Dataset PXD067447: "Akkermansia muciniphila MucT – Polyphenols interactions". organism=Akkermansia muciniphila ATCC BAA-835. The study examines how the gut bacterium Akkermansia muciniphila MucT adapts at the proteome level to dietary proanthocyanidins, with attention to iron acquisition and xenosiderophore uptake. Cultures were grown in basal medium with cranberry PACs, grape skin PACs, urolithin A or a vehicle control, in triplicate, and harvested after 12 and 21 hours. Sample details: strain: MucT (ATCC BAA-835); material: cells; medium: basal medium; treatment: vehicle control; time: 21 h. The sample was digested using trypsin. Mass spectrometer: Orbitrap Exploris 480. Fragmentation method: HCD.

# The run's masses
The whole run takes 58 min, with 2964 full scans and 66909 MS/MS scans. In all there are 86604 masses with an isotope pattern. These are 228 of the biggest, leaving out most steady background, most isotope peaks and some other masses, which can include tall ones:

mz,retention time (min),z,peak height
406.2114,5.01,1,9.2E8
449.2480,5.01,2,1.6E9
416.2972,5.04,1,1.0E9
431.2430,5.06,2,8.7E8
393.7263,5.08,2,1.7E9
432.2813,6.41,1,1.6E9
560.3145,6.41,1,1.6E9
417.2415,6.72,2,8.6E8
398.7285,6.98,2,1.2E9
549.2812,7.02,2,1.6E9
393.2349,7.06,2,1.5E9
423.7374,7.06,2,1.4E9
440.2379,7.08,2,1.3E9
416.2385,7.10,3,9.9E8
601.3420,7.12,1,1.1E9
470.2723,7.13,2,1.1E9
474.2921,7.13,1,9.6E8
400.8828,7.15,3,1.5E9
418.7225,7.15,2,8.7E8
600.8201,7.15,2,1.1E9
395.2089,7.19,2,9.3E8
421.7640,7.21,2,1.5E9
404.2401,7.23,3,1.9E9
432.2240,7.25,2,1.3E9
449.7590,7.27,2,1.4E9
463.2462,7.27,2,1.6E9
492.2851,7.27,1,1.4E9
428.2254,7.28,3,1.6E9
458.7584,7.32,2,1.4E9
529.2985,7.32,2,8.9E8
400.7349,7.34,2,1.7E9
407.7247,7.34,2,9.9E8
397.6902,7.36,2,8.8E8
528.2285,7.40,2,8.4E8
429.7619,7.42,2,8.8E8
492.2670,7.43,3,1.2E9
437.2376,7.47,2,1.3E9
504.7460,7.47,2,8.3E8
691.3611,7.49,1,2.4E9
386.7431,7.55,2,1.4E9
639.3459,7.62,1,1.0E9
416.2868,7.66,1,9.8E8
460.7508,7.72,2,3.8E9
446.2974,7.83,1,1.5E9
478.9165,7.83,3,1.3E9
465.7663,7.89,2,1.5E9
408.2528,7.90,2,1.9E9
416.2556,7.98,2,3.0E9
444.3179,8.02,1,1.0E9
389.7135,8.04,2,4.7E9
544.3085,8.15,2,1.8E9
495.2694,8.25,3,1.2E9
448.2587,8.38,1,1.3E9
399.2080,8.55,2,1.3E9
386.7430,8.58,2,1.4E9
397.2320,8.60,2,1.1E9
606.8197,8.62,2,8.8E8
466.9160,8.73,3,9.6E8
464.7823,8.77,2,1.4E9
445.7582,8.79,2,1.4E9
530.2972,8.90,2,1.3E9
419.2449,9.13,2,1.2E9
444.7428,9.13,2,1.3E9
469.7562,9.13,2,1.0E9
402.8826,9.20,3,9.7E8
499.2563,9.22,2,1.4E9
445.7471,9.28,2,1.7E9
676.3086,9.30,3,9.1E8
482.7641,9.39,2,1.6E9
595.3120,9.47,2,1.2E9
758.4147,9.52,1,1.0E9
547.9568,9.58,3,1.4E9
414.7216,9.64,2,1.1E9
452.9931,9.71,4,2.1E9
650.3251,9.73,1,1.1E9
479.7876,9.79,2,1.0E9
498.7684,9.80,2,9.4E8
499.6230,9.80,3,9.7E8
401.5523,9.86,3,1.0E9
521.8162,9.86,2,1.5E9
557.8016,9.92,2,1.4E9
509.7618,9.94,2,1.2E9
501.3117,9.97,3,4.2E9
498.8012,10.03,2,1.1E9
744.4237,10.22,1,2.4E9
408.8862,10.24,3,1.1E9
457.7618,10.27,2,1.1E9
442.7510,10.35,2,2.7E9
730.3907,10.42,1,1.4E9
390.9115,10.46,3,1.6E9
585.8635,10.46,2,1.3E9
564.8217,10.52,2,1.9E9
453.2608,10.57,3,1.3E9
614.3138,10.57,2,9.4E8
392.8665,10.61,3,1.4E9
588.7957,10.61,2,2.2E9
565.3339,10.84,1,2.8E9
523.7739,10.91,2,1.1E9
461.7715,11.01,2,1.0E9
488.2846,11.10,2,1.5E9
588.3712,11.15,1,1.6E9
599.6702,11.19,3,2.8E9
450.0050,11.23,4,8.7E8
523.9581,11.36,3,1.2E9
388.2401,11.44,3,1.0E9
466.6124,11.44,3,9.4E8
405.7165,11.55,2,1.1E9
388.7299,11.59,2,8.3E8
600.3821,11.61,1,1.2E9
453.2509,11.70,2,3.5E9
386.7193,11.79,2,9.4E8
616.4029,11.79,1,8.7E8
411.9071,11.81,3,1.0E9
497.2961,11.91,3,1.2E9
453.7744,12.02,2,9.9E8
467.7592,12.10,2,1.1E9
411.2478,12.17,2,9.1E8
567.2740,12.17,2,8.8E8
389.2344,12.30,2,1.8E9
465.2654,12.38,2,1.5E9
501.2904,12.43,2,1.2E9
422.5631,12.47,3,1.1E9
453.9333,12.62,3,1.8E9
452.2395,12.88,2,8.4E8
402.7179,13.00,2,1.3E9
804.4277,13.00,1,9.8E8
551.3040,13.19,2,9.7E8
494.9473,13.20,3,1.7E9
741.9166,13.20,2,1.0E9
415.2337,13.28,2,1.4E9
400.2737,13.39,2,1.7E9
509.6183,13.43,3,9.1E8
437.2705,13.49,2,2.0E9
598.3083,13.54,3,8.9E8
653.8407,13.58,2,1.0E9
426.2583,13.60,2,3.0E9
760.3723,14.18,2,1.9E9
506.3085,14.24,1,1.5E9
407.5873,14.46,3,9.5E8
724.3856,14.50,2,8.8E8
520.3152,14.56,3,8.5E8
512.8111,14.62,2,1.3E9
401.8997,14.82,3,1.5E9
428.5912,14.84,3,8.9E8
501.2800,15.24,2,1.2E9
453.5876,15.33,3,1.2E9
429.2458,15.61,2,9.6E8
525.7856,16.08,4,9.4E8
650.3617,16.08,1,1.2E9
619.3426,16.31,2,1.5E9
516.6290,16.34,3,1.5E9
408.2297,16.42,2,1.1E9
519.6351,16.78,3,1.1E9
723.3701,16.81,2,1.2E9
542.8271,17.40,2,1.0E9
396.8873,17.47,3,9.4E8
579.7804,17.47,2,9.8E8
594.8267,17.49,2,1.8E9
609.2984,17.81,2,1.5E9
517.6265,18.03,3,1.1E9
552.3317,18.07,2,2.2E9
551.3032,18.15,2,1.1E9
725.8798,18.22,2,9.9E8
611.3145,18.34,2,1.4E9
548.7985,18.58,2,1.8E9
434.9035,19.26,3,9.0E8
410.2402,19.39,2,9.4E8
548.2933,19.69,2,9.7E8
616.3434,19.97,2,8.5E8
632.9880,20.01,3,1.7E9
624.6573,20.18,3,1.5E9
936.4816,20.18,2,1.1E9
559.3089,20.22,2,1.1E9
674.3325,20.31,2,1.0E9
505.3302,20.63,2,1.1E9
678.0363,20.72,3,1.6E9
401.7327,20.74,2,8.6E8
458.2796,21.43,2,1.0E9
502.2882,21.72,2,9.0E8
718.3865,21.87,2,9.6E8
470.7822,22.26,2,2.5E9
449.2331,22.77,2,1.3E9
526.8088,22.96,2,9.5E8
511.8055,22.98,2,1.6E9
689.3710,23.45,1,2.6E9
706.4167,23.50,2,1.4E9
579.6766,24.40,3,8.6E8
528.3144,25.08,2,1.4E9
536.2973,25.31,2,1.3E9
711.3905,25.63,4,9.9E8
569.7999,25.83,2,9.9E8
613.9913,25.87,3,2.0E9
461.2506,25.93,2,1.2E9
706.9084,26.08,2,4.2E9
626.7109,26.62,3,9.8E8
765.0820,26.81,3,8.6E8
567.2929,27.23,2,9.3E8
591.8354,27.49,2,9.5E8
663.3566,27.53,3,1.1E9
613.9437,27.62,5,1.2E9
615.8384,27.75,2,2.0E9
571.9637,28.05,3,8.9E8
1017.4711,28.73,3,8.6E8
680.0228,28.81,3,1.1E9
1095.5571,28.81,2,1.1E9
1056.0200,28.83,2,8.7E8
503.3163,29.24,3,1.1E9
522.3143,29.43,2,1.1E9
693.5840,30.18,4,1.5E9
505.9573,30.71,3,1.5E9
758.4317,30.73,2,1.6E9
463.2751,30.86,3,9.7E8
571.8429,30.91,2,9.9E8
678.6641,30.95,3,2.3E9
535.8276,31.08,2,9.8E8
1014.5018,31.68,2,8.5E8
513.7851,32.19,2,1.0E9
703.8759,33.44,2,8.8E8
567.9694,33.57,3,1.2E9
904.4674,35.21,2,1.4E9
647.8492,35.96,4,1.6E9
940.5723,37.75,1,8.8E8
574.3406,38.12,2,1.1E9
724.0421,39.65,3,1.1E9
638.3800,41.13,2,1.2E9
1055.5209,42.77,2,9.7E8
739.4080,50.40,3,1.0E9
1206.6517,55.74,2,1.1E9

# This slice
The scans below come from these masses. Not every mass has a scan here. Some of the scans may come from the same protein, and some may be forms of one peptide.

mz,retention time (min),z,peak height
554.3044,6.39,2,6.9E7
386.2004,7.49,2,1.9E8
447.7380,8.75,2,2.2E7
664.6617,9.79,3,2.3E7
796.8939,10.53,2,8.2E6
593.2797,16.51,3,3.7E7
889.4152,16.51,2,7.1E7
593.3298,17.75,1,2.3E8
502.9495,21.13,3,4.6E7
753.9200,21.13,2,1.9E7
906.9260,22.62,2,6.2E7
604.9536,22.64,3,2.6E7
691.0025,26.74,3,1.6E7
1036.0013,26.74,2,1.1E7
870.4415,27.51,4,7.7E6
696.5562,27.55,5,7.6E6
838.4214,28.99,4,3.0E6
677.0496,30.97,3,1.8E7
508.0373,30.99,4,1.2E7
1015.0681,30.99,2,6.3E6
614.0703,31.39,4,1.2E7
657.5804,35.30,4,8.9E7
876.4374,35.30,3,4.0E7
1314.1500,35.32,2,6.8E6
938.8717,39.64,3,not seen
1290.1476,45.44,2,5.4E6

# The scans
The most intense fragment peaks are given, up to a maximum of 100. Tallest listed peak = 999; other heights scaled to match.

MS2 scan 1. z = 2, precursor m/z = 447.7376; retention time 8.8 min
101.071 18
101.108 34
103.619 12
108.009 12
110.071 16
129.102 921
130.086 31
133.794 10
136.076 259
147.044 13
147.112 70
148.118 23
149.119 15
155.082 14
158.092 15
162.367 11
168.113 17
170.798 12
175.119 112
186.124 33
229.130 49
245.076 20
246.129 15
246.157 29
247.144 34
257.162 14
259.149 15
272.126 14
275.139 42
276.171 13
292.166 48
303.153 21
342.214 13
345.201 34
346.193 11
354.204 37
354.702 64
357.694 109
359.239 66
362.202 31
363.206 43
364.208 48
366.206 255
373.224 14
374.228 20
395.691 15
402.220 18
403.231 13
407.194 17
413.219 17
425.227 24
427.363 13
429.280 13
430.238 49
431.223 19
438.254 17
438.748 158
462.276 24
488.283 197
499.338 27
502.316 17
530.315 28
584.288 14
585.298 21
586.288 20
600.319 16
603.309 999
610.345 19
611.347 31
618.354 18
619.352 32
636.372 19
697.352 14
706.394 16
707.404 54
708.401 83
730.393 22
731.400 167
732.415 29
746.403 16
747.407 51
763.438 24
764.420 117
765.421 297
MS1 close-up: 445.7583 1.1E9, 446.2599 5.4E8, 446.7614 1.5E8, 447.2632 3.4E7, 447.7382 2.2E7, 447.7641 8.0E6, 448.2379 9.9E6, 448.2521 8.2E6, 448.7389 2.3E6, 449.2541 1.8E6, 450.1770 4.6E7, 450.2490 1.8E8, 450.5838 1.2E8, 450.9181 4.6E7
Fragment ions: 101.108 imm K, 136.076 imm Y, 158.092 y1-NH3, 175.119 y1, 229.130 y2-NH3, 245.076 internal-DE, 246.157 y2, 275.139 b2-NH3, 292.166 b2, 342.214 y3-NH3, 357.694 y6-NH3(2+), 359.239 y3, 366.206 y6(2+), 407.194 b3, 488.283 y4, 585.298 y5-H2O, 586.288 y5-NH3, 603.309 y5, 731.400 y6
Candidates:
#1 YKDEIAR, probability 99%
Source protein: Capsular exopolysaccharide family (Amuc_1413, B2UKW3)

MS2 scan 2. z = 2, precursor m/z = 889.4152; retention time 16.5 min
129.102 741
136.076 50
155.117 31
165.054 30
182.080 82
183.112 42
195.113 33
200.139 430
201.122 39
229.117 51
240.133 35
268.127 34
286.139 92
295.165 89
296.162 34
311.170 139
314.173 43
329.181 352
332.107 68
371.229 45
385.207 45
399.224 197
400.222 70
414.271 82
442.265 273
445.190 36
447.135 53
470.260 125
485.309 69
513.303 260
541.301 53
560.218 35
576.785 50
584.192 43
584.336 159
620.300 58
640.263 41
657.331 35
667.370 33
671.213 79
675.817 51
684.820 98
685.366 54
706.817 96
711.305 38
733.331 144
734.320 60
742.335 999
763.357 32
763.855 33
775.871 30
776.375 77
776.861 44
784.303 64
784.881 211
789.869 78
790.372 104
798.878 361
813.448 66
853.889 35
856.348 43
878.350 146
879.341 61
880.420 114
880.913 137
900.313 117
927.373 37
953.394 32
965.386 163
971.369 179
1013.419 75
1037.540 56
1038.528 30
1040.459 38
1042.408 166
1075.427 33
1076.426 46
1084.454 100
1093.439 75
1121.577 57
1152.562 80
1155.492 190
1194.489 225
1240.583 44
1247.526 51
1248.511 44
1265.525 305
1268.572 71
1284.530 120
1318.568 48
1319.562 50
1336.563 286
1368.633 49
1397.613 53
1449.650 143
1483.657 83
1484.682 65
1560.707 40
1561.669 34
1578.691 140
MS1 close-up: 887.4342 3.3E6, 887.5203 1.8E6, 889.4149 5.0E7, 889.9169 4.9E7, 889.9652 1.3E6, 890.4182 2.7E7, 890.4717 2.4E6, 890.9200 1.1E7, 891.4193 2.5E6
Fragment ions: 136.076 imm Y, 182.080 y1, 183.112 b2-NH3, 200.139 b2, 201.122 internal-DL-CO, 229.117 internal-DL, 295.165 y2, 296.162 internal-ELA-H2O, 311.170 b3-H2O, 314.173 internal-ELA, 329.181 b3, 332.107 internal-DSE, 371.229 internal-KEL, 385.207 internal-ELAA, 414.271 a4, 442.265 b4, 445.190 internal-SEDL, 447.135 internal-DSED, 485.309 a5, 513.303 b5, 576.785 b11(2+), 584.336 b6, 620.300 b12(2+), 667.370 b7-H2O, 675.817 b13-H2O(2+), 684.820 b13(2+), 733.331 b14-H2O(2+), 742.335 b14(2+), 789.869 b15-H2O(2+), 790.372 b15-H2O(2+)+i, 798.878 b15(2+), 813.448 b8, 853.889 y15(2+), 878.350 y7, 965.386 y8, 1037.540 b10, 1075.427 y9-H2O, 1093.439 y9, 1152.562 b11, 1194.489 y10, 1247.526 y11-H2O, 1265.525 y11, 1336.563 y12, 1368.633 b13, 1449.650 y13, 1483.657 b14, 1561.669 y14-NH3, 1578.691 y14
Candidates:
#1 AKELAATQSHDSEDLY, probability 99%
Source protein: Capsular exopolysaccharide family (Amuc_1413, B2UKW3)

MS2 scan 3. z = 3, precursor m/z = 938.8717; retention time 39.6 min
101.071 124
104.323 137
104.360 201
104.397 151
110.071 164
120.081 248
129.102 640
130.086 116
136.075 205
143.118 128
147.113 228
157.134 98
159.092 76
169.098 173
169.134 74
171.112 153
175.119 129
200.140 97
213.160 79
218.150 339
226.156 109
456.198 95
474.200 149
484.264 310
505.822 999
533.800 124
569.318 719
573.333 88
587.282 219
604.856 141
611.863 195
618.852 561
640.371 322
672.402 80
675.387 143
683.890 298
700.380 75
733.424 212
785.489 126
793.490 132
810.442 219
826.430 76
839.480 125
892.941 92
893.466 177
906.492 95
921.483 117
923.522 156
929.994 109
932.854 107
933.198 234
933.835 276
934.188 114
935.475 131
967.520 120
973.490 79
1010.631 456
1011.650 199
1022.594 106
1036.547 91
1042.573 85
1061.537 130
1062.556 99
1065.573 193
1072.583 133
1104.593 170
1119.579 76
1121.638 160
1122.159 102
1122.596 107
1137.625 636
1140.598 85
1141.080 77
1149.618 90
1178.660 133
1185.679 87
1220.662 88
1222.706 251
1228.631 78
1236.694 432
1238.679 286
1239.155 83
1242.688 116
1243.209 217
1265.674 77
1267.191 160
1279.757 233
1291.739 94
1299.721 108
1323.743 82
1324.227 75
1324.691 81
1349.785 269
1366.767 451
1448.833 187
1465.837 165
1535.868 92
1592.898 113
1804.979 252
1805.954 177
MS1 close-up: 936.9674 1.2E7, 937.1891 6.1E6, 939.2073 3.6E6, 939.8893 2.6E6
Fragment ions: 101.071 imm Q, 129.102 y1-H2O, 130.086 y1-NH3, 143.118 a2, 147.113 y1, 169.098 internal-AP, 171.112 b2, 200.140 y2-H2O, 213.160 internal-LV, 218.150 y2, 226.156 internal-PK, 505.822 y9(2+), 569.318 b11(2+), 573.333 y5, 611.863 y11(2+), 618.852 b12(2+), 640.371 y12(2+), 672.402 y6, 675.387 b13(2+), 683.890 y13(2+), 733.424 y14(2+), 785.489 y7, 810.442 b8, 906.492 b9-NH3, 923.522 b9, 932.854 parent-H2O(3+), 933.198 parent-NH3(3+), 1010.631 y9, 1022.594 b10, 1121.638 b22(2+), 1137.625 b11, 1185.679 b23(2+), 1222.706 y11, 1236.694 b12, 1242.688 b24(2+), 1279.757 y12, 1349.785 b13, 1366.767 y13, 1448.833 b14, 1465.837 y14, 1535.868 b15, 1592.898 b16, 1804.979 b18
Candidates:
#1 VAPVRATDLVDVIVSGPDPKLVQNIAK, probability 99%
Source protein: Capsular exopolysaccharide family (Amuc_1413, B2UKW3)

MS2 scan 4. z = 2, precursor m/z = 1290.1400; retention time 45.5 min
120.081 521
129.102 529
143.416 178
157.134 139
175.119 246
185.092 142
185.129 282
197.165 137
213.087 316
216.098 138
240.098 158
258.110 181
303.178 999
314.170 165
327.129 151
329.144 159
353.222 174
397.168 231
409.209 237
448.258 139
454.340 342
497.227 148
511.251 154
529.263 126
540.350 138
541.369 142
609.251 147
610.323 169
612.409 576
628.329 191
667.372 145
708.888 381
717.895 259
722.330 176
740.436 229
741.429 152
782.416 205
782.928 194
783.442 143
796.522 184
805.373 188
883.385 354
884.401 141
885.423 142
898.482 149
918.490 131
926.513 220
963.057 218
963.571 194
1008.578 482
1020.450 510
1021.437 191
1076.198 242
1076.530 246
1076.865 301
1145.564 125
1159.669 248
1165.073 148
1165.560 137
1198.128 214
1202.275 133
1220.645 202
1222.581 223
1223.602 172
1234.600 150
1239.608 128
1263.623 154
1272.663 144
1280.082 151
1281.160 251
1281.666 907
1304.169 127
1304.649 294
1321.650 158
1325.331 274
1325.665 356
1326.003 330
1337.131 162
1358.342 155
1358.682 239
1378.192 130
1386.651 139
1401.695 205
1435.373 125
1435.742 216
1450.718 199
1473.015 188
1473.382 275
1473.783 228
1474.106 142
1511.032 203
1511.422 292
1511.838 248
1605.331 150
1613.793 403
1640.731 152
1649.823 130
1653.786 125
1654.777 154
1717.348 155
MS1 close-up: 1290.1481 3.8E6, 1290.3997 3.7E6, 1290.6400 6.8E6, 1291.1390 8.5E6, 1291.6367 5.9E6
Fragment ions: 129.102 y1-H2O, 448.258 y4, 540.350 b5, 740.436 b7, 918.490 y9, 926.513 b8, 1020.450 y19(2+), 1653.786 y16, 1654.777 y16+i
Candidates:
#1 KLNLAAEWGMTDEMAATNLAGMIK, probability 60%
#2 something unlisted, probability 40%
Source protein: Capsular exopolysaccharide family (Amuc_1413, B2UKW3), if the peptide is right

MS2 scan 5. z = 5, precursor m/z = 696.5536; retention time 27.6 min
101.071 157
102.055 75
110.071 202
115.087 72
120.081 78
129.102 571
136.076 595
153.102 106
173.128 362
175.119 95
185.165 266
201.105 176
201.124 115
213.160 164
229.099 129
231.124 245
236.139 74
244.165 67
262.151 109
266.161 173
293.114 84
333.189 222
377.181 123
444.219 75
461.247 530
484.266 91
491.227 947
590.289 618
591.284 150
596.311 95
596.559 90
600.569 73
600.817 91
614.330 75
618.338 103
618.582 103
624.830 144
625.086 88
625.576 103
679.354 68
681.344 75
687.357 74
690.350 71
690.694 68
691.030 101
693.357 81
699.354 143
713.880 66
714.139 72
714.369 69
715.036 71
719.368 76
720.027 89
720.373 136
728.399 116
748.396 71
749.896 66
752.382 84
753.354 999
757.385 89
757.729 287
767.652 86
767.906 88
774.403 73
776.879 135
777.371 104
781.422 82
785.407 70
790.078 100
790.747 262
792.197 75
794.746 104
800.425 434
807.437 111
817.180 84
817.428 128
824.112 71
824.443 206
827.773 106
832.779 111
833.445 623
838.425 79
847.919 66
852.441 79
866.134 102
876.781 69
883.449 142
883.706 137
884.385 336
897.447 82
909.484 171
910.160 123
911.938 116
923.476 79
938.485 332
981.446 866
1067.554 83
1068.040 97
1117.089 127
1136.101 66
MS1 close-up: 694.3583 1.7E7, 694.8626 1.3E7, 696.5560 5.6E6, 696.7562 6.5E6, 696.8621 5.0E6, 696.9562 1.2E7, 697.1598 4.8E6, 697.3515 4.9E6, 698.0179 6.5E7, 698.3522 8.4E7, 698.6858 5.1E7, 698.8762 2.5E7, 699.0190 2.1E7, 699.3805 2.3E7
Fragment ions: 101.071 imm Q, 102.055 imm E, 110.071 imm H, 136.076 imm Y, 173.128 internal-TV-CO, 175.119 y1, 185.165 internal-VL-CO, 201.105 internal-PM-CO, 201.124 internal-TV, 213.160 internal-VL, 229.099 internal-PM, 231.124 y4(2+), 262.151 y2, 266.161 b2, 293.114 internal-YE, 333.189 y3, 377.181 b6(2+), 444.219 y4-NH3, 461.247 y4, 491.227 y8(2+), 590.289 y5, 681.344 y17(3+), 719.368 b12(2+), 720.027 b18(3+), 753.354 b6, 757.729 b19(3+), 776.879 b13(2+), 800.425 b20(3+), 824.443 a7, 833.445 b21(3+), 852.441 b7, 884.385 y7, 897.447 b15(2+), 909.484 b23(3+), 923.476 b8, 981.446 y8, 1136.101 b19(2+)
Candidates:
#1 KHWEATVAQKEEDLQKHVLQVPMYEQASR, probability 90%
Source protein: Capsular exopolysaccharide family (Amuc_1413, B2UKW3)

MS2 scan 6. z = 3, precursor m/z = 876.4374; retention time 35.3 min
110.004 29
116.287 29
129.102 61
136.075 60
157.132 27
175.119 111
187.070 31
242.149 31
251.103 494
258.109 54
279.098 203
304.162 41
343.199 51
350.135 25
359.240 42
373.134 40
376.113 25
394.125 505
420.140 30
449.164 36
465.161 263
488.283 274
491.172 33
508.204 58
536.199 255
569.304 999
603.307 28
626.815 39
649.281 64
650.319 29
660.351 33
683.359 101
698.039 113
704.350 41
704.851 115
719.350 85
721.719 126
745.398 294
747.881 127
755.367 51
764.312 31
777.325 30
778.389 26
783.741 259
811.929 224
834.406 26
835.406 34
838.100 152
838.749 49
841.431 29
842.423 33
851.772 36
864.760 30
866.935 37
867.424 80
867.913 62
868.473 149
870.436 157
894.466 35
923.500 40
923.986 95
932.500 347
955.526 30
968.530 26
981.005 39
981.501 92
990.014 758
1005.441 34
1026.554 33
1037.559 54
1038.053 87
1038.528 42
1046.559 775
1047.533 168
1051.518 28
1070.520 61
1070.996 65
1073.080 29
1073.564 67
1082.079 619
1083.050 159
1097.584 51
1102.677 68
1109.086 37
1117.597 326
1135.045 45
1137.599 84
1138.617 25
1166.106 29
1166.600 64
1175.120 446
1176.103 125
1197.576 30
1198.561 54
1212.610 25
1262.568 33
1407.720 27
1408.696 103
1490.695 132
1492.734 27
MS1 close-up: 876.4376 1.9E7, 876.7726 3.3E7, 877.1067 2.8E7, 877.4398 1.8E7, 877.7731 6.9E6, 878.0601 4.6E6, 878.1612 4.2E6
Compared with scan 1, this peptide measures about 1732.83 Da heavier. Shared peaks include scan 1's y1, y3, y4 and y5.
Fragment ions: 136.075 imm Y, 175.119 y1, 187.070 internal-DA, 242.149 internal-QL, 251.103 a2, 258.109 internal-DAA, 279.098 b2, 350.135 internal-YDA, 359.240 y3, 376.113 b3-H2O, 394.125 b3, 465.161 b4, 488.283 y4, 508.204 a5, 536.199 b5, 569.304 y9(2+), 603.307 y5, 626.815 y10(2+), 649.281 b6, 683.359 y11(2+), 745.398 y19(3+), 747.881 y12(2+), 764.312 b7, 783.741 y20(3+), 811.929 y13(2+), 838.100 y21(3+), 867.424 b15(2+), 868.473 y14(2+), 870.436 parent-H2O(3+), 894.466 y7, 923.500 y15-H2O(2+), 923.986 y15-NH3(2+), 932.500 y15(2+), 981.005 y16-H2O(2+), 981.501 y16-NH3(2+), 990.014 y16(2+), 1005.441 b9, 1037.559 y17-H2O(2+), 1038.053 y17-NH3(2+), 1046.559 y17(2+), 1070.520 b18(2+), 1073.080 y18-H2O(2+), 1073.564 y18-NH3(2+), 1082.079 y18(2+), 1109.086 y19-NH3(2+), 1117.597 y19(2+), 1135.045 b19(2+), 1137.599 y9, 1166.106 y20-H2O(2+), 1166.600 y20-NH3(2+), 1175.120 y20(2+), 1490.695 b13
Candidates:
#1 DYDAALDQLKELDSRYKDEIAR, probability 99%
Source protein: Capsular exopolysaccharide family (Amuc_1413, B2UKW3)

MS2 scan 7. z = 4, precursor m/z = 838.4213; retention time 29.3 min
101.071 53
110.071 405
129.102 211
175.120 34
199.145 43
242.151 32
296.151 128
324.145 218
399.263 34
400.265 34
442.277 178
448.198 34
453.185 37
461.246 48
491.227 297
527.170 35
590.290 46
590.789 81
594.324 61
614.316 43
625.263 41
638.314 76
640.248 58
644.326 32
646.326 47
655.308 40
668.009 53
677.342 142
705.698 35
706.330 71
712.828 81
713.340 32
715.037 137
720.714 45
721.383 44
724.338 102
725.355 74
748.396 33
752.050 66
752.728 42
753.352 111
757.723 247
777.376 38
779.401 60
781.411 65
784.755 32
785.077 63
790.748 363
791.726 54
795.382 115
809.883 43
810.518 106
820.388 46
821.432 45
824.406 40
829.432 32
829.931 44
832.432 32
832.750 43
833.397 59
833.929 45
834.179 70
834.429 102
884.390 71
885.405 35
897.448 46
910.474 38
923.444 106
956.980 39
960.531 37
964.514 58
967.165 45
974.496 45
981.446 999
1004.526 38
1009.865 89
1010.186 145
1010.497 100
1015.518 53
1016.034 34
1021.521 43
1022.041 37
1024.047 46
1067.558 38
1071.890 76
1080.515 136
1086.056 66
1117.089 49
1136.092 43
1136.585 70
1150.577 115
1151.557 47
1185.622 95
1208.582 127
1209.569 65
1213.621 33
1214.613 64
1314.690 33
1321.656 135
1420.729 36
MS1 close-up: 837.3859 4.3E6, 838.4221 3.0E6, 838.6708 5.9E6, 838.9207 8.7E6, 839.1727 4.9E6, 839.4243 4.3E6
Against scan 5, this peptide measures about 128.08 Da lighter. The peaks in common include scan 5's y1, y4, y5, y7, y8 and y8(2+). Shifted by that mass, divided by the ion's charge: scan 5's b6 to 625.263 (b5 here), b13(2+) to 712.828 (b12(2+) here), b15(2+) to 833.397 (b14(2+) here), b18(3+) to 677.342 (b17(3+) here), b19(3+) to 715.037 (b18(3+) here).
Fragment ions: 101.071 imm Q, 110.071 imm H, 175.120 y1, 242.151 internal-LQ, 296.151 a2, 324.145 b2, 453.185 b3, 461.246 y4, 491.227 y8(2+), 590.290 y5, 590.789 b10(2+), 625.263 b5, 644.326 b16(3+), 655.308 b11(2+), 677.342 b17(3+), 706.330 b6-H2O, 712.828 b12(2+), 715.037 b18(3+), 724.338 b6, 753.352 y6, 757.723 b19(3+), 777.376 b7-H2O, 779.401 y13(2+), 790.748 b20(3+), 795.382 b7, 824.406 b14-H2O(2+), 833.397 b14(2+), 833.929 parent-H2O(4+), 834.179 parent-NH3(4+), 834.429 y14-H2O(2+), 884.390 y7, 897.448 b15(2+), 923.444 b8, 956.980 b16-H2O(2+), 981.446 y8, 1015.518 b17(2+), 1021.521 y17(2+), 1071.890 y27(3+), 1080.515 y9, 1086.056 y18(2+), 1136.092 b19(2+), 1136.585 b19(2+)+i, 1150.577 y19(2+), 1185.622 b20(2+), 1208.582 y10, 1214.613 y20(2+), 1321.656 y11, 1420.729 y12
Candidates:
#1 HWEATVAQKEEDLQKHVLQVPMYEQASR, probability 99%
Source protein: Capsular exopolysaccharide family (Amuc_1413, B2UKW3)

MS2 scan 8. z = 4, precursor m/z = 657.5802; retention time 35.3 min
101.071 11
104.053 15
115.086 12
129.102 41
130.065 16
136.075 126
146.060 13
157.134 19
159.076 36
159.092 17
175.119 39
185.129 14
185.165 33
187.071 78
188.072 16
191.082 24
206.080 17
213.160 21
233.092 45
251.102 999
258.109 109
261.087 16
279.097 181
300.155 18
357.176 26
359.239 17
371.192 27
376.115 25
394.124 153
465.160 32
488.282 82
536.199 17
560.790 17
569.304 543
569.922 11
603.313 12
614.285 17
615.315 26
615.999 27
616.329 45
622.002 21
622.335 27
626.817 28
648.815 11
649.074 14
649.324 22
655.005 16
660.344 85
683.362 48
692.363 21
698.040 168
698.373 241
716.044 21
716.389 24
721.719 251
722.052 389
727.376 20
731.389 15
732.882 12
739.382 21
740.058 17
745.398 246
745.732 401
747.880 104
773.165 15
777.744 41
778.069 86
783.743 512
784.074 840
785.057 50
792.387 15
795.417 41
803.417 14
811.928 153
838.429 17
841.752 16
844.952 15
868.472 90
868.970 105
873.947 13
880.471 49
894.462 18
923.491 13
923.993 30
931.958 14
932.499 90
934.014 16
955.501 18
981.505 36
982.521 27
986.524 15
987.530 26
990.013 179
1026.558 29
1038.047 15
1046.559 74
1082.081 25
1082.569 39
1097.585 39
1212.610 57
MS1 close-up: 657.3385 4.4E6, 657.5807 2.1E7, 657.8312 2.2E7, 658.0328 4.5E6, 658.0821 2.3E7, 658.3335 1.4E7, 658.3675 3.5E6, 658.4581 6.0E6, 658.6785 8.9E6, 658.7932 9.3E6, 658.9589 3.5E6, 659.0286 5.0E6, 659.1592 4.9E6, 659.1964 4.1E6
The same neutral mass as scan 6, at another charge and at about the same time. Recurring here: scan 6's y13(2+), y14(2+), y15(2+), y16(2+), y17(2+), y18(2+), y19(3+) and y20(3+).
Fragment ions: 101.071 imm Q, 136.075 imm Y, 157.134 internal-AL-CO, 159.076 internal-DA-CO, 175.119 y1, 185.129 internal-AL, 187.071 internal-DA, 251.102 a2, 258.109 internal-DAA, 261.087 b2-H2O, 279.097 b2, 300.155 internal-ALD, 357.176 internal-LDQ, 359.239 y3, 371.192 internal-DAAL, 376.115 b3-H2O, 394.124 b3, 465.160 b4, 488.282 y4, 536.199 b5, 560.790 y9-NH3(2+), 569.304 y9(2+), 603.313 y5, 622.002 y15(3+), 622.335 y15(3+)+i, 626.817 y10(2+), 660.344 y16(3+), 683.362 y11(2+), 698.040 y17(3+), 698.373 y17(3+)+i, 721.719 y18(3+), 722.052 y18(3+)+i, 745.398 y19(3+), 745.732 y19(3+)+i, 747.880 y12(2+), 783.743 y20(3+), 784.074 y20(3+)+i, 803.417 y13-NH3(2+), 811.928 y13(2+), 868.472 y14(2+), 868.970 y14(2+)+i, 894.462 y7, 923.491 y15-H2O(2+), 923.993 y15-NH3(2+), 932.499 y15(2+), 981.505 y16-NH3(2+), 990.013 y16(2+), 1038.047 y17-NH3(2+), 1046.559 y17(2+), 1082.081 y18(2+)
Candidates:
#1 DYDAALDQLKELDSRYKDEIAR, probability 99%
Source protein: Capsular exopolysaccharide family (Amuc_1413, B2UKW3)

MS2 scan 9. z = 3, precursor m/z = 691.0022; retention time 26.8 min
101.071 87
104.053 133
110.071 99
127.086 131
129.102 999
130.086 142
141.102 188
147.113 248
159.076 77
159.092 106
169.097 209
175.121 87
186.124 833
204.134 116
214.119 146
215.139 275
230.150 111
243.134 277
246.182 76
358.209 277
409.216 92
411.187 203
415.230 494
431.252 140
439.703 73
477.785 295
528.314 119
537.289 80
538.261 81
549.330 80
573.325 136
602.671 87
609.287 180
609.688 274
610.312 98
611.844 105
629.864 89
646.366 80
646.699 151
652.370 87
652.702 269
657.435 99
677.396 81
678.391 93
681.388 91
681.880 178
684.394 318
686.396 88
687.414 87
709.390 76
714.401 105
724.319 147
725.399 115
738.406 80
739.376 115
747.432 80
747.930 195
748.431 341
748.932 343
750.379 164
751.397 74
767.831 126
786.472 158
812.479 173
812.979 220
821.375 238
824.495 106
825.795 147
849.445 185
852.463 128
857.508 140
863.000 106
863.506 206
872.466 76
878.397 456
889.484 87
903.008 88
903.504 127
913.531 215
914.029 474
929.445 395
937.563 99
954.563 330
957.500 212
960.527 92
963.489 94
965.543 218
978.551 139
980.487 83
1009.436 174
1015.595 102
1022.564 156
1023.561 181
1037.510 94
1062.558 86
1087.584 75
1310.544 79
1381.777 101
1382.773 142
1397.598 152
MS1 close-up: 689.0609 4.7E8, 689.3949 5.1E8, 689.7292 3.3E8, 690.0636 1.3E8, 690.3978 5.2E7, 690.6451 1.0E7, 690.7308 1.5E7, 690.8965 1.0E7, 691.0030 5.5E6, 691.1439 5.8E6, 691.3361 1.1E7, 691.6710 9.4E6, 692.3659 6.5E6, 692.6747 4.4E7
Fragment ions: 104.053 imm M, 110.071 imm H, 175.121 y1, 186.124 a2, 214.119 b2, 409.216 y3, 411.187 y7(2+), 439.703 y8(2+), 538.261 y4, 609.287 y5, 724.319 y6, 767.831 y14(2+), 821.375 y7, 878.397 y8, 929.445 y17(2+), 963.489 b9, 1009.436 y9, 1062.558 b10, 1310.544 y12, 1397.598 y13
Candidates:
#1 NVPILHSSDVMGPDAEAYR, probability 99%
Source protein: Capsular exopolysaccharide family (Amuc_1413, B2UKW3)

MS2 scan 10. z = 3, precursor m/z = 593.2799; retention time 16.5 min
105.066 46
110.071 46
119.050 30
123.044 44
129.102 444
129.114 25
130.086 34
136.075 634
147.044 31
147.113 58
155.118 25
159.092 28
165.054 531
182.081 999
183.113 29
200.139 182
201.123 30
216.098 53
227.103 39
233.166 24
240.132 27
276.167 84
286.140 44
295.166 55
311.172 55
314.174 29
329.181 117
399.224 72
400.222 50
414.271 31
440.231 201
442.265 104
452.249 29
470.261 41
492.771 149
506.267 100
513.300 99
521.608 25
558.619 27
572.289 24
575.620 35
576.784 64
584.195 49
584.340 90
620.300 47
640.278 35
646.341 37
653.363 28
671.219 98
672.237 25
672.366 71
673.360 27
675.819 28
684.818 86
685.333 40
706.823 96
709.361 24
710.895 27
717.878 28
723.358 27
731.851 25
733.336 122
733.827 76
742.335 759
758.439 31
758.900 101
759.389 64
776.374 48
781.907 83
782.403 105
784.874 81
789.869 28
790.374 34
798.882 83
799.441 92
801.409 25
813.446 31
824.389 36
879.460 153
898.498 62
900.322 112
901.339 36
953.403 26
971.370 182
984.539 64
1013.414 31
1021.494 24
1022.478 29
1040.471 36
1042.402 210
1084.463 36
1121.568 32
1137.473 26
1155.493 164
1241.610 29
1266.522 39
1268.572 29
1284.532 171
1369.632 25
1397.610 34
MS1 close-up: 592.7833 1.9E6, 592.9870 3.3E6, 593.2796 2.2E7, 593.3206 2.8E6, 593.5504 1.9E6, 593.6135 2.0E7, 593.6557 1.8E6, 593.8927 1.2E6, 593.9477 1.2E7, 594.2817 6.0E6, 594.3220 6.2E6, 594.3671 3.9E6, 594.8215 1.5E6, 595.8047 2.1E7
Same neutral mass as scan 2, in a different charge state and at about the same time. Recurring here: scan 2's b8, b11(2+), b12(2+), b13(2+), b14(2+), b15(2+), y1 and y2.
Fragment ions: 110.071 imm H, 136.075 imm Y, 182.081 y1, 183.113 b2-NH3, 200.139 b2, 216.098 internal-QS, 295.166 y2, 311.172 b3-H2O, 329.181 b3, 414.271 a4, 442.265 b4, 513.300 b5, 576.784 b11(2+), 584.340 b6, 620.300 b12(2+), 675.819 b13-H2O(2+), 684.818 b13(2+), 733.336 b14-H2O(2+), 733.827 b14-NH3(2+), 742.335 b14(2+), 789.869 b15-H2O(2+), 790.374 b15-H2O(2+)+i, 798.882 b15(2+), 813.446 b8
Candidates:
#1 AKELAATQSHDSEDLY, probability 99%
Source protein: Capsular exopolysaccharide family (Amuc_1413, B2UKW3)
Another precursor seems to contribute: AGGSKLLDGVPEKSGAYK (3+, m/z 592.99): 147.113 y1, 653.363 y6, 782.403 y7, 879.460 y8, 898.498 b10

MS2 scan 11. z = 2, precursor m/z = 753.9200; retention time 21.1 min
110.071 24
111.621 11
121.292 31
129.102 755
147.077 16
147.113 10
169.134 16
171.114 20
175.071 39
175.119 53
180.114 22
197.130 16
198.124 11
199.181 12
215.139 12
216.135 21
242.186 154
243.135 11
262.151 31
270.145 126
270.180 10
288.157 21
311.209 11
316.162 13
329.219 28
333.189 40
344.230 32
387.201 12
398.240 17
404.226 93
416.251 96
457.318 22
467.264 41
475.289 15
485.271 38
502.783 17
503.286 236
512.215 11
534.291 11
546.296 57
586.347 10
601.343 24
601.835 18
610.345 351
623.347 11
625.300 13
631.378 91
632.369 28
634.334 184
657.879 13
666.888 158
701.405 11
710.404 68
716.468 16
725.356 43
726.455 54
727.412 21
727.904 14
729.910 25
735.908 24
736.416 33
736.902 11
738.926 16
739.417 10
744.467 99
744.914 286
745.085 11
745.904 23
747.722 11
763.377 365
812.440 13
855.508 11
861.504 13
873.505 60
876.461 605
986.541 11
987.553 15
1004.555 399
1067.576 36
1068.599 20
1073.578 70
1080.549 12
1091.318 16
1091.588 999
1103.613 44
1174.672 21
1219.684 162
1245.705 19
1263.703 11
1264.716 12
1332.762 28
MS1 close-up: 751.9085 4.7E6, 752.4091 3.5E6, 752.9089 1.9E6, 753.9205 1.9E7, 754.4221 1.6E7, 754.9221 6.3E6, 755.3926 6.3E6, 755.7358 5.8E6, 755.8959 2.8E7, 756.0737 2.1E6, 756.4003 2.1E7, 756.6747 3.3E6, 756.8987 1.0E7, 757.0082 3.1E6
Fragment ions: 147.077 a2, 171.114 internal-VA, 175.071 b2, 175.119 y1, 198.124 internal-KS-H2O, 215.139 internal-LE-CO, 216.135 internal-KS, 242.186 internal-LK, 243.135 internal-LE, 262.151 y2, 270.145 b3-H2O, 288.157 b3, 311.209 internal-SLK-H2O, 316.162 y3-NH3, 329.219 internal-SLK, 333.189 y3, 344.230 internal-KSK, 387.201 y4-NH3, 398.240 b4-H2O, 404.226 y4, 416.251 b4, 475.289 a5, 485.271 b5-H2O, 503.286 b5, 546.296 y10(2+), 601.343 y11-H2O(2+), 601.835 y11-NH3(2+), 610.345 y11(2+), 623.347 b12(2+), 631.378 b6, 634.334 y6, 657.879 y12-H2O(2+), 666.888 y12(2+), 701.405 y13-H2O(2+), 710.404 y13(2+), 716.468 a7, 726.455 b7-H2O, 744.467 b7, 744.914 parent-H2O(2+), 763.377 y7, 873.505 b8, 876.461 y8, 986.541 b9-H2O, 1073.578 y10-H2O, 1091.588 y10, 1103.613 b10, 1219.684 y11, 1332.762 y12
Candidates:
#1 SSLKSKLEMVAASR, probability 99%
Source protein: Capsular exopolysaccharide family (Amuc_1413, B2UKW3)

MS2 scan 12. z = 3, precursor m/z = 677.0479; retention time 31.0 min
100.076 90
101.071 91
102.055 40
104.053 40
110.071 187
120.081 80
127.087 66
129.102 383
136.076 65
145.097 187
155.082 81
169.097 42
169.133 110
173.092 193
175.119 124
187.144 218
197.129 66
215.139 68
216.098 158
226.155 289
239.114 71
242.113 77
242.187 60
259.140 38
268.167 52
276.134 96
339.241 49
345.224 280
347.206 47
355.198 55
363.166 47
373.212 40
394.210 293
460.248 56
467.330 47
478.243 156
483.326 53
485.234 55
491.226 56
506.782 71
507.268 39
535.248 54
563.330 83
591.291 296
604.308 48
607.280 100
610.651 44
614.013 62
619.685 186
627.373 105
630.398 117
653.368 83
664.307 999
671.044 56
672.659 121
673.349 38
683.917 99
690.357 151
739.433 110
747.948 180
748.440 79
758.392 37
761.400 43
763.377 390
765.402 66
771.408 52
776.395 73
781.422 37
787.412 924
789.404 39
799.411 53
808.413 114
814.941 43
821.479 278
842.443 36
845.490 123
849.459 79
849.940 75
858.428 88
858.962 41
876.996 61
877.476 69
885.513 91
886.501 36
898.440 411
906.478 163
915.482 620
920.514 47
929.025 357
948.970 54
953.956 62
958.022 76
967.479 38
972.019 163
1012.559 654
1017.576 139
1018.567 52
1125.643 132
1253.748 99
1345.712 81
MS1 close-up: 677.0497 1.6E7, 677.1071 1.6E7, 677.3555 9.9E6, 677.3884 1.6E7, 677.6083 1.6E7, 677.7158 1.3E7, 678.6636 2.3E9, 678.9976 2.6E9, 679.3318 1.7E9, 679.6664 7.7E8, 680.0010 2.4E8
Fragment ions: 101.071 imm Q, 104.053 imm M, 120.081 imm F, 145.097 a2, 155.082 b2-H2O, 169.133 internal-PV-CO, 173.092 b2, 175.119 y1, 197.129 internal-PV, 216.098 internal-SQ, 226.155 internal-PK, 242.113 b3-H2O, 242.187 internal-IK, 276.134 internal-QF, 339.241 internal-KLP, 345.224 y3, 363.166 internal-SQF, 394.210 y7(2+), 460.248 y4, 467.330 internal-KLPK, 483.326 internal-QIKL, 491.226 internal-SQFQ, 506.782 y9(2+), 535.248 b5, 563.330 y10(2+), 591.291 y5, 619.685 y16(3+), 627.373 y11(2+), 653.368 y17(3+), 671.044 parent-H2O(3+), 683.917 y12(2+), 690.357 y6, 739.433 y13-NH3(2+), 747.948 y13(2+), 758.392 b7-H2O, 776.395 b7, 787.412 y7, 821.479 y14(2+), 876.996 y15-NH3(2+), 885.513 y15(2+), 920.514 y16-NH3(2+), 929.025 y16(2+), 1012.559 y9, 1017.576 b9, 1125.643 y10, 1253.748 y11
Candidates:
#1 ATSQFQIKLPKPVMDIGR, probability 99%
Source protein: Capsular exopolysaccharide family (Amuc_1413, B2UKW3)
Another precursor seems to contribute: TITGIAKEIGHSHPSVSNIVGEMTAR (4+, m/z 677.10): 215.139 b2, 347.206 y3, 478.243 y4, 664.307 y6, 763.377 y7, 1345.712 b13

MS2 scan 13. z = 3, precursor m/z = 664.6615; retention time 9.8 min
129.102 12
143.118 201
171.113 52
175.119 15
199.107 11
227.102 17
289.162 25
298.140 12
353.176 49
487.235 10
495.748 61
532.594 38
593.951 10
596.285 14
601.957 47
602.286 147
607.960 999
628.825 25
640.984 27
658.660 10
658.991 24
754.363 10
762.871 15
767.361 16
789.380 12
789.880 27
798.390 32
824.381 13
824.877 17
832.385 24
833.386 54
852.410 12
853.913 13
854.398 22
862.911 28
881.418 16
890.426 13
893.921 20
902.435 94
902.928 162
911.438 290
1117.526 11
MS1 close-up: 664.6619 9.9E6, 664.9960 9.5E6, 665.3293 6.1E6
Fragment ions: 143.118 a2, 171.113 b2, 175.119 y1, 199.107 internal-PE-CO, 227.102 internal-PE, 289.162 y2, 298.140 internal-PEA, 353.176 y5(2+), 487.235 y7-NH3(2+), 495.748 y7(2+), 607.960 y14(3+), 640.984 y15(3+), 658.660 parent-H2O(3+), 658.991 parent-NH3(3+), 754.363 y11-NH3(2+), 762.871 y11(2+), 789.380 y12-H2O(2+), 789.880 y12-NH3(2+), 798.390 y12(2+), 852.410 b14(2+), 853.913 y13-H2O(2+), 854.398 y13-NH3(2+), 862.911 y13(2+), 902.435 y14-H2O(2+), 902.928 y14-NH3(2+), 911.438 y14(2+)
Candidates:
#1 AVPEAYKQDREMRENR, probability 99%
Source protein: Capsular exopolysaccharide family (Amuc_1413, B2UKW3)

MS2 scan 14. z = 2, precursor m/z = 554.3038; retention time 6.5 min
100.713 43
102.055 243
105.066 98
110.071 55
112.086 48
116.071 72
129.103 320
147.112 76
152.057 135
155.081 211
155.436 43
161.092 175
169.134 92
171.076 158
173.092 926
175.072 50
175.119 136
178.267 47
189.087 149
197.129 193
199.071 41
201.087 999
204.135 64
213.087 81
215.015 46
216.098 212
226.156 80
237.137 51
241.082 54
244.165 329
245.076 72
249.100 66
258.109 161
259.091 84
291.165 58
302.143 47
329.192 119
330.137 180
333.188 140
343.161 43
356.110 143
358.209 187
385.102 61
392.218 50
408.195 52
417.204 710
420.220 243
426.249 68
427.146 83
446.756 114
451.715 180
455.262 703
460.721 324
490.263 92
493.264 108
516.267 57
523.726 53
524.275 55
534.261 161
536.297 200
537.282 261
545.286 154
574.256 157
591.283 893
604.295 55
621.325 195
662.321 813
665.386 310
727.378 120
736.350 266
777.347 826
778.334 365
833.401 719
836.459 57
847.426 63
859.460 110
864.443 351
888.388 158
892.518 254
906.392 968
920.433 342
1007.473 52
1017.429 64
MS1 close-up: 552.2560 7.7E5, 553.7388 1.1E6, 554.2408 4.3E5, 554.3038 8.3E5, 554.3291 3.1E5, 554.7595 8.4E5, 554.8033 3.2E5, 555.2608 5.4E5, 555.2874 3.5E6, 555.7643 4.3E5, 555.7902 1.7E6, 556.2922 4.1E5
Fragment ions: 110.071 imm H, 112.086 imm R-NH3, 129.103 y1-H2O, 147.112 y1, 199.071 b2-NH3, 216.098 b2, 226.156 y2-H2O, 244.165 y2, 302.143 a3, 330.137 b3, 446.756 y8(2+), 665.386 y6, 727.378 b7, 847.426 b8-NH3, 864.443 b8, 892.518 y8
Candidates:
#1 SQNIGARHPK, probability 90%
Source protein: Capsular exopolysaccharide family (Amuc_1413, B2UKW3)
Another precursor seems to contribute: AEEDAGNSGTR (2+, m/z 553.74): 175.119 y1, 201.087 b2, 333.188 y3, 420.220 y4, 534.261 y5, 591.283 y6, 662.321 y7, 777.347 y8, 906.392 y9

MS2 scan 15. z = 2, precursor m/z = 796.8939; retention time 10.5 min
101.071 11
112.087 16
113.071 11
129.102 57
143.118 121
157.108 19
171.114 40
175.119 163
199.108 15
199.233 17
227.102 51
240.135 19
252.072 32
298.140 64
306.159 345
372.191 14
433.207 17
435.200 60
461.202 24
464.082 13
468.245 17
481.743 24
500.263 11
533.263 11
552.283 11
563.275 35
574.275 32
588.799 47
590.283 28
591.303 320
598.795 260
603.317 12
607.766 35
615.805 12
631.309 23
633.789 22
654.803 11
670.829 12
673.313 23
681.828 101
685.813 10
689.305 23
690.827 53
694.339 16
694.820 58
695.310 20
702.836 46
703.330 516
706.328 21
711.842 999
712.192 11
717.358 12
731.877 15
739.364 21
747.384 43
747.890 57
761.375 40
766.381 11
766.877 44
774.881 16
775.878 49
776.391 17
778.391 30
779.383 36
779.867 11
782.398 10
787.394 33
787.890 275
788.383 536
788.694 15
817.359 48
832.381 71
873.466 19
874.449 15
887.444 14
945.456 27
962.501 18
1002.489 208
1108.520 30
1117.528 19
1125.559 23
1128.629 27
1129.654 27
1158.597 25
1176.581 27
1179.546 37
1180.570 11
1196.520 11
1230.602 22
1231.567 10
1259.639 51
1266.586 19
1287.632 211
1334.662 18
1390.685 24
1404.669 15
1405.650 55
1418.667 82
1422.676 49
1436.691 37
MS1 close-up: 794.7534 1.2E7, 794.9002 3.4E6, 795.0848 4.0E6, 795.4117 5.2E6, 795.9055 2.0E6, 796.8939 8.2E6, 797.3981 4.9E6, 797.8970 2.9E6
Relative to scan 13, the neutral mass is about 399.19 Da lighter. Shared peaks include scan 13's b2 and y1. Moved by the same mass, divided by the ion's charge: scan 13's y11(2+) to 563.275 (y8(2+) here), y12(2+) to 598.795 (y9(2+) here), y14(2+) to 711.842 (y11(2+) here).
Fragment ions: 101.071 imm Q, 112.087 imm R-NH3, 143.118 a2, 157.108 y1-H2O, 171.114 b2, 175.119 y1, 199.108 internal-PE-CO, 227.102 internal-PE, 298.140 internal-PEA, 306.159 y2, 435.200 y3, 461.202 internal-PEAY, 468.245 b5, 481.743 y7(2+), 563.275 y8(2+), 574.275 y4-NH3, 590.283 y9-NH3(2+), 591.303 y4, 598.795 y9(2+), 603.317 a6, 631.309 b6, 654.803 y10-NH3(2+), 689.305 y5-NH3, 702.836 y11-H2O(2+), 703.330 y11-NH3(2+), 706.328 y5, 711.842 y11(2+), 717.358 internal-PEAYKQ, 761.375 y12(2+), 787.890 parent-H2O(2+), 788.383 parent-NH3(2+), 817.359 y6-NH3, 945.456 y7-NH3, 1002.489 b9, 1108.520 y8-NH3, 1158.597 b10, 1179.546 y9-NH3, 1259.639 a11, 1287.632 b11, 1390.685 a12, 1404.669 y11-H2O, 1405.650 y11-NH3, 1418.667 b12, 1422.676 y11
Candidates:
#1 AVPEAYKQDREMR, probability 99%
Source protein: Capsular exopolysaccharide family (Amuc_1413, B2UKW3)

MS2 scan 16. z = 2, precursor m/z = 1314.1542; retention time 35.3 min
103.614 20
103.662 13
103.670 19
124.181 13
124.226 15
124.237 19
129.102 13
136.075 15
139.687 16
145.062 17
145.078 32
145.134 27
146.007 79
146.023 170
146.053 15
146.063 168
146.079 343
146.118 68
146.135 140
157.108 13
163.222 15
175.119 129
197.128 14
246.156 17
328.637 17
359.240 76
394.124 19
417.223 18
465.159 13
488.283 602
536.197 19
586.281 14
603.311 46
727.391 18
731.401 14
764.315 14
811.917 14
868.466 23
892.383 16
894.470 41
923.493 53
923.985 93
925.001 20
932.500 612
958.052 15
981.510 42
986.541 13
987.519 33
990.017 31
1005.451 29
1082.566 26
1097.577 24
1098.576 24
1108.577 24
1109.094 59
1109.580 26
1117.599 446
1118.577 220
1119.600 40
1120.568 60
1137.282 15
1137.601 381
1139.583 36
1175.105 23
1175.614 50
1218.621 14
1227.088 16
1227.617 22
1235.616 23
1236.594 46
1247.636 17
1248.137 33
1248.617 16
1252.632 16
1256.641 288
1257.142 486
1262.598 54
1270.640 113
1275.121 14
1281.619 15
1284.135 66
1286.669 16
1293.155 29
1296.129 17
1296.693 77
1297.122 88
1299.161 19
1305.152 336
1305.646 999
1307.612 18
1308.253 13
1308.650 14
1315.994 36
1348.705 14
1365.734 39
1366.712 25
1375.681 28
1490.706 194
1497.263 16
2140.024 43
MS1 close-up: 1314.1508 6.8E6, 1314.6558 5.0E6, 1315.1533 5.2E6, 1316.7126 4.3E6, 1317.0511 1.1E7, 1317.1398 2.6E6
Same neutral mass as scan 8, at another charge and at about the same time. The peaks in common include that scan's y3, y4, y5, y7, y13(2+), y14(2+), y15(2+) and y16(2+).
Fragment ions: 136.075 imm Y, 157.108 y1-H2O, 175.119 y1, 246.156 y2, 359.240 y3, 394.124 b3, 465.159 b4, 488.283 y4, 536.197 b5, 586.281 y5-NH3, 603.311 y5, 731.401 y6, 764.315 b7, 811.917 y13(2+), 868.466 y14(2+), 892.383 b8, 894.470 y7, 923.493 y15-H2O(2+), 923.985 y15-NH3(2+), 932.500 y15(2+), 981.510 y16-NH3(2+), 990.017 y16(2+), 1005.451 b9, 1108.577 y19-H2O(2+), 1109.094 y19-NH3(2+), 1117.599 y19(2+), 1119.600 y9-H2O, 1120.568 y9-NH3, 1137.601 y9, 1175.105 y20(2+), 1175.614 y20(2+)+i, 1227.088 b21(2+), 1235.616 y10-NH3, 1247.636 y21-H2O(2+), 1248.137 y21-NH3(2+), 1252.632 y10, 1256.641 y21(2+), 1257.142 y21(2+)+i, 1262.598 b11, 1305.152 parent-H2O(2+), 1305.646 parent-NH3(2+), 1348.705 y11-NH3, 1365.734 y11, 1375.681 b12, 1490.706 b13, 2140.024 b18
Candidates:
#1 DYDAALDQLKELDSRYKDEIAR, probability 99%
Source protein: Capsular exopolysaccharide family (Amuc_1413, B2UKW3)

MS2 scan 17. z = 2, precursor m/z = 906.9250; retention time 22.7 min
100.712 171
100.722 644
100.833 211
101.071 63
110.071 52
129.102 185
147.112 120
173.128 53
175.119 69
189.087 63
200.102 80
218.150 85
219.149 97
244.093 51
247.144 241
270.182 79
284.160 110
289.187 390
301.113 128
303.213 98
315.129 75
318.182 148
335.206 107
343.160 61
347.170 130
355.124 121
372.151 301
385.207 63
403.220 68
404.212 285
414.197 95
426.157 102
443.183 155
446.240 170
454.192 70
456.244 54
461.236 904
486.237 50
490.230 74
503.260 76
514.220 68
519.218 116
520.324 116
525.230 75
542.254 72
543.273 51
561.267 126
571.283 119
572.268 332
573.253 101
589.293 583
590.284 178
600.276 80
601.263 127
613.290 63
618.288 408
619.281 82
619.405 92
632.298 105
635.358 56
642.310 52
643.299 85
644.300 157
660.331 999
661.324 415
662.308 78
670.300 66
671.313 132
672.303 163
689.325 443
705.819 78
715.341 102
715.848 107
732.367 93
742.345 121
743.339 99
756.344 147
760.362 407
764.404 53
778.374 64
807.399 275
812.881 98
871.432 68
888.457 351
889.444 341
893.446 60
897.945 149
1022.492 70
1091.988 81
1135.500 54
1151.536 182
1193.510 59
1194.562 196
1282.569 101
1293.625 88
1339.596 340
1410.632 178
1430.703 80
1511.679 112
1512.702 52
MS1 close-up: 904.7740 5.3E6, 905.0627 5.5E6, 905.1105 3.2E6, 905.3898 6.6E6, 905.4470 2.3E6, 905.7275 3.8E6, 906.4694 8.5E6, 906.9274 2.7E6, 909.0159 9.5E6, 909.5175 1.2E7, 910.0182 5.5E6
Fragment ions: 129.102 y1-H2O, 147.112 y1, 189.087 b2, 218.150 y2, 284.160 b3-H2O, 385.207 b4-H2O, 403.220 b4, 456.244 b5-H2O, 635.358 y5, 644.300 b7-H2O, 662.308 b7, 670.300 y11(2+), 705.819 y12(2+), 756.344 y13(2+), 764.404 y6, 812.881 y14(2+), 893.446 y7, 1022.492 y8, 1151.536 y9, 1282.569 y10, 1339.596 y11, 1410.632 y12, 1511.679 y13
Candidates:
#1 STLTAGMEEEEFRNAK, probability 90%
Source protein: Capsular exopolysaccharide family (Amuc_1413, B2UKW3)

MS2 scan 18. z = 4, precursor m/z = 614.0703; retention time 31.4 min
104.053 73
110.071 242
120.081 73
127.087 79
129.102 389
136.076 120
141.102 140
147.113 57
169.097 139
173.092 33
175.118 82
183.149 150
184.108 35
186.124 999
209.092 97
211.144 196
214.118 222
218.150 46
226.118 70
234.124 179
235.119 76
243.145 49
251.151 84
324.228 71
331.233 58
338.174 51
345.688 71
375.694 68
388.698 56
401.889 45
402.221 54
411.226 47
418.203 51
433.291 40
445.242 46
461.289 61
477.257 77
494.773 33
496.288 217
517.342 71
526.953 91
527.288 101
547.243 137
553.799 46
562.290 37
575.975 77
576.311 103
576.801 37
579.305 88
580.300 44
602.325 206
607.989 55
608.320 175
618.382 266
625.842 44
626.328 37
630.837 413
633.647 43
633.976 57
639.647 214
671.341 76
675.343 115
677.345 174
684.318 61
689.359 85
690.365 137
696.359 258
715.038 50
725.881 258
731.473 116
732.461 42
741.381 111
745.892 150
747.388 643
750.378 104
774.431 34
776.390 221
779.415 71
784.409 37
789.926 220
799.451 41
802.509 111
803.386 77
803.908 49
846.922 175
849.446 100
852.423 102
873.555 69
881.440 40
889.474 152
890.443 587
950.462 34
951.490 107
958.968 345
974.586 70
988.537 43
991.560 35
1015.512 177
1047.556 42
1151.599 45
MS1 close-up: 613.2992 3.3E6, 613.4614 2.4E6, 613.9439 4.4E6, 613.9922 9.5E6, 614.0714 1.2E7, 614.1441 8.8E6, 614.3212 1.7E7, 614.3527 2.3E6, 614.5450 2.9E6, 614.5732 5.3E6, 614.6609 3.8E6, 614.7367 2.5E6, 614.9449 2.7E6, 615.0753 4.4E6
Against scan 9, this peptide measures about 382.27 Da heavier. Shared peaks include scan 9's b2 and y1. Moved by the same mass, divided by the ion's charge: scan 9's y5 to 991.560 (y8 here), y7(2+) to 602.325 (y10(2+) here), y8(2+) to 630.837 (y11(2+) here), y14(2+) to 958.968 (y17(2+) here).
Fragment ions: 104.053 imm M, 110.071 imm H, 136.076 imm Y, 175.118 y1, 183.149 internal-PI-CO, 186.124 a2, 211.144 internal-PI, 214.118 b2, 251.151 internal-LH, 324.228 internal-PIL, 401.889 y10(3+), 402.221 y10(3+)+i, 461.289 internal-PILH, 496.288 y8(2+), 553.799 y9(2+), 602.325 y10(2+), 630.837 y11(2+), 639.647 y17(3+), 677.345 y18(3+), 696.359 y12(2+), 715.038 y19(3+), 745.892 y13(2+), 747.388 y20(3+), 846.922 y15(2+), 881.440 y16-H2O(2+), 890.443 y16(2+), 950.462 y17-NH3(2+), 958.968 y17(2+), 991.560 y8, 1015.512 y18(2+)
Candidates:
#1 NVPILHSSDVMGPDAEAYRILR, probability 99%
Source protein: Capsular exopolysaccharide family (Amuc_1413, B2UKW3)
Another precursor seems to contribute: NFKAEVYVLTKEEGGR (3+, m/z 613.99): 418.203 y4, 547.243 y5, 675.343 y6, 689.359 b6, 776.390 y7, 852.423 b7, 889.474 y8, 951.490 b8, 988.537 y9, 1151.599 y10

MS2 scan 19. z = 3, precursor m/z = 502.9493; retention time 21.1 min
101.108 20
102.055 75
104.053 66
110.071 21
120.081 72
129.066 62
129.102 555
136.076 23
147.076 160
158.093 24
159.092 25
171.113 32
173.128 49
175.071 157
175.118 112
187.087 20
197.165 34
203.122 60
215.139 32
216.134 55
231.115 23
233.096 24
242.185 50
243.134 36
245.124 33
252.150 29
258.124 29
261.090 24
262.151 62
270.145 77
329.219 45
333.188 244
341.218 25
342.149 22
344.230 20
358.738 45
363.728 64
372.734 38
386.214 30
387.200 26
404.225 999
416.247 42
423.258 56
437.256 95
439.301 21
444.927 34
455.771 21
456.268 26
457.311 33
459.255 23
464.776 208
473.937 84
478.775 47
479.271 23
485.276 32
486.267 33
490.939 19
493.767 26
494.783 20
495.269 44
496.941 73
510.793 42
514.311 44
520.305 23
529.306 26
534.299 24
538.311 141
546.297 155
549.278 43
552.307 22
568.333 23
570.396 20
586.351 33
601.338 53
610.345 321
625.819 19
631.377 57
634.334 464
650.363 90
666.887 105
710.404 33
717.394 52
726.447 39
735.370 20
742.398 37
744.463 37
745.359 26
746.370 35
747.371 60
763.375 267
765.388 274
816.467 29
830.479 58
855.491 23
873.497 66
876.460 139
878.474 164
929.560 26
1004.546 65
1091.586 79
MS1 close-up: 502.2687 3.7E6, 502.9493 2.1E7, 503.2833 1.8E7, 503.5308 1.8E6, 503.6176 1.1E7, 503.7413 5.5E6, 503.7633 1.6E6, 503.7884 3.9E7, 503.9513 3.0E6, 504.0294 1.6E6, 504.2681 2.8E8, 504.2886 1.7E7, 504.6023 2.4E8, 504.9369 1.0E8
Same neutral mass as scan 11, in a different charge state and at about the same time. Recurring here: that scan's y6, y7, y8, y10, y10(2+), y11(2+), y12(2+) and y13(2+).
Fragment ions: 101.108 imm K, 102.055 imm E, 104.053 imm M, 147.076 a2, 158.093 y1-NH3, 171.113 internal-VA, 175.071 b2, 175.118 y1, 203.122 internal-MV-CO, 215.139 internal-LE-CO, 216.134 internal-KS, 231.115 internal-MV, 233.096 internal-EM-CO, 242.185 internal-LK, 243.134 internal-LE, 245.124 y2-NH3, 261.090 internal-EM, 262.151 y2, 270.145 b3-H2O, 329.219 internal-SLK, 333.188 y3, 344.230 internal-KSK, 363.728 b7-H2O(2+), 372.734 b7(2+), 386.214 y4-H2O, 387.200 y4-NH3, 404.225 y4, 416.247 b4, 437.256 b8(2+), 444.927 y12(3+), 457.311 internal-LKSK, 473.937 y13(3+), 485.276 b5-H2O, 486.267 y5-NH3, 493.767 b9-H2O(2+), 496.941 parent-H2O(3+), 546.297 y10(2+), 552.307 b10(2+), 601.338 y11-H2O(2+), 610.345 y11(2+), 631.377 b6, 634.334 y6, 666.887 y12(2+), 710.404 y13(2+), 726.447 b7-H2O, 744.463 b7, 745.359 y7-H2O, 763.375 y7, 855.491 b8-H2O, 873.497 b8, 876.460 y8, 1004.546 b9, 1091.586 y10
Candidates:
#1 SSLKSKLEMVAASR, probability 99%
Source protein: Capsular exopolysaccharide family (Amuc_1413, B2UKW3)

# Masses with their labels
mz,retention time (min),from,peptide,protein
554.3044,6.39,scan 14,SQNIGARHPK,Capsular exopolysaccharide family (B2UKW3)
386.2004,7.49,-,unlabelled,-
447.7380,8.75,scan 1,YKDEIAR,Capsular exopolysaccharide family (B2UKW3)
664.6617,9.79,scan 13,AVPEAYKQDREMRENR,Capsular exopolysaccharide family (B2UKW3)
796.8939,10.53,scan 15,AVPEAYKQDREMR,Capsular exopolysaccharide family (B2UKW3)
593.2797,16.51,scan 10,AKELAATQSHDSEDLY,Capsular exopolysaccharide family (B2UKW3)
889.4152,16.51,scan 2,AKELAATQSHDSEDLY,Capsular exopolysaccharide family (B2UKW3)
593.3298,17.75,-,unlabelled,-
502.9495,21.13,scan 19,SSLKSKLEMVAASR,Capsular exopolysaccharide family (B2UKW3)
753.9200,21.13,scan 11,SSLKSKLEMVAASR,Capsular exopolysaccharide family (B2UKW3)
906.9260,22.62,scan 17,STLTAGMEEEEFRNAK,Capsular exopolysaccharide family (B2UKW3)
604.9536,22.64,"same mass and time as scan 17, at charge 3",STLTAGMEEEEFRNAK,Capsular exopolysaccharide family (B2UKW3)
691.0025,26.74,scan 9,NVPILHSSDVMGPDAEAYR,Capsular exopolysaccharide family (B2UKW3)
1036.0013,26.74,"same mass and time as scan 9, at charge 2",NVPILHSSDVMGPDAEAYR,Capsular exopolysaccharide family (B2UKW3)
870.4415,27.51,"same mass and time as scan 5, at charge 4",KHWEATVAQKEEDLQKHVLQVPMYEQASR,Capsular exopolysaccharide family (B2UKW3)
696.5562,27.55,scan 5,KHWEATVAQKEEDLQKHVLQVPMYEQASR,Capsular exopolysaccharide family (B2UKW3)
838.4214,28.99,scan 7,HWEATVAQKEEDLQKHVLQVPMYEQASR,Capsular exopolysaccharide family (B2UKW3)
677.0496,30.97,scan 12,ATSQFQIKLPKPVMDIGR,Capsular exopolysaccharide family (B2UKW3)
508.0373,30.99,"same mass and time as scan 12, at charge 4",ATSQFQIKLPKPVMDIGR,Capsular exopolysaccharide family (B2UKW3)
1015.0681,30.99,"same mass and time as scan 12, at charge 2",ATSQFQIKLPKPVMDIGR,Capsular exopolysaccharide family (B2UKW3)
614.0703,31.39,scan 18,NVPILHSSDVMGPDAEAYRILR,Capsular exopolysaccharide family (B2UKW3)
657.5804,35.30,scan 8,DYDAALDQLKELDSRYKDEIAR,Capsular exopolysaccharide family (B2UKW3)
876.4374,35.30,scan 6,DYDAALDQLKELDSRYKDEIAR,Capsular exopolysaccharide family (B2UKW3)
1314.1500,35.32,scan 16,DYDAALDQLKELDSRYKDEIAR,Capsular exopolysaccharide family (B2UKW3)
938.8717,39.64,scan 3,VAPVRATDLVDVIVSGPDPKLVQNIAK,Capsular exopolysaccharide family (B2UKW3)
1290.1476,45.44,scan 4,KLNLAAEWGMTDEMAATNLAGMIK (uncertain),"Capsular exopolysaccharide family (B2UKW3), if the peptide is right"

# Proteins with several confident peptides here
- Scans 1, 2, 3, 5, 6, 7, 8, 9, 10, 11, 12, 13, 14, 15, 16, 17, 18 and 19: 14 peptides of Capsular exopolysaccharide family (Amuc_1413, B2UKW3). These scans cover residues 53-70, 128-170, 218-233, 300-309, 333-397, 472-493 and 720-735 of its 735 residues. Scan 4 may belong here too.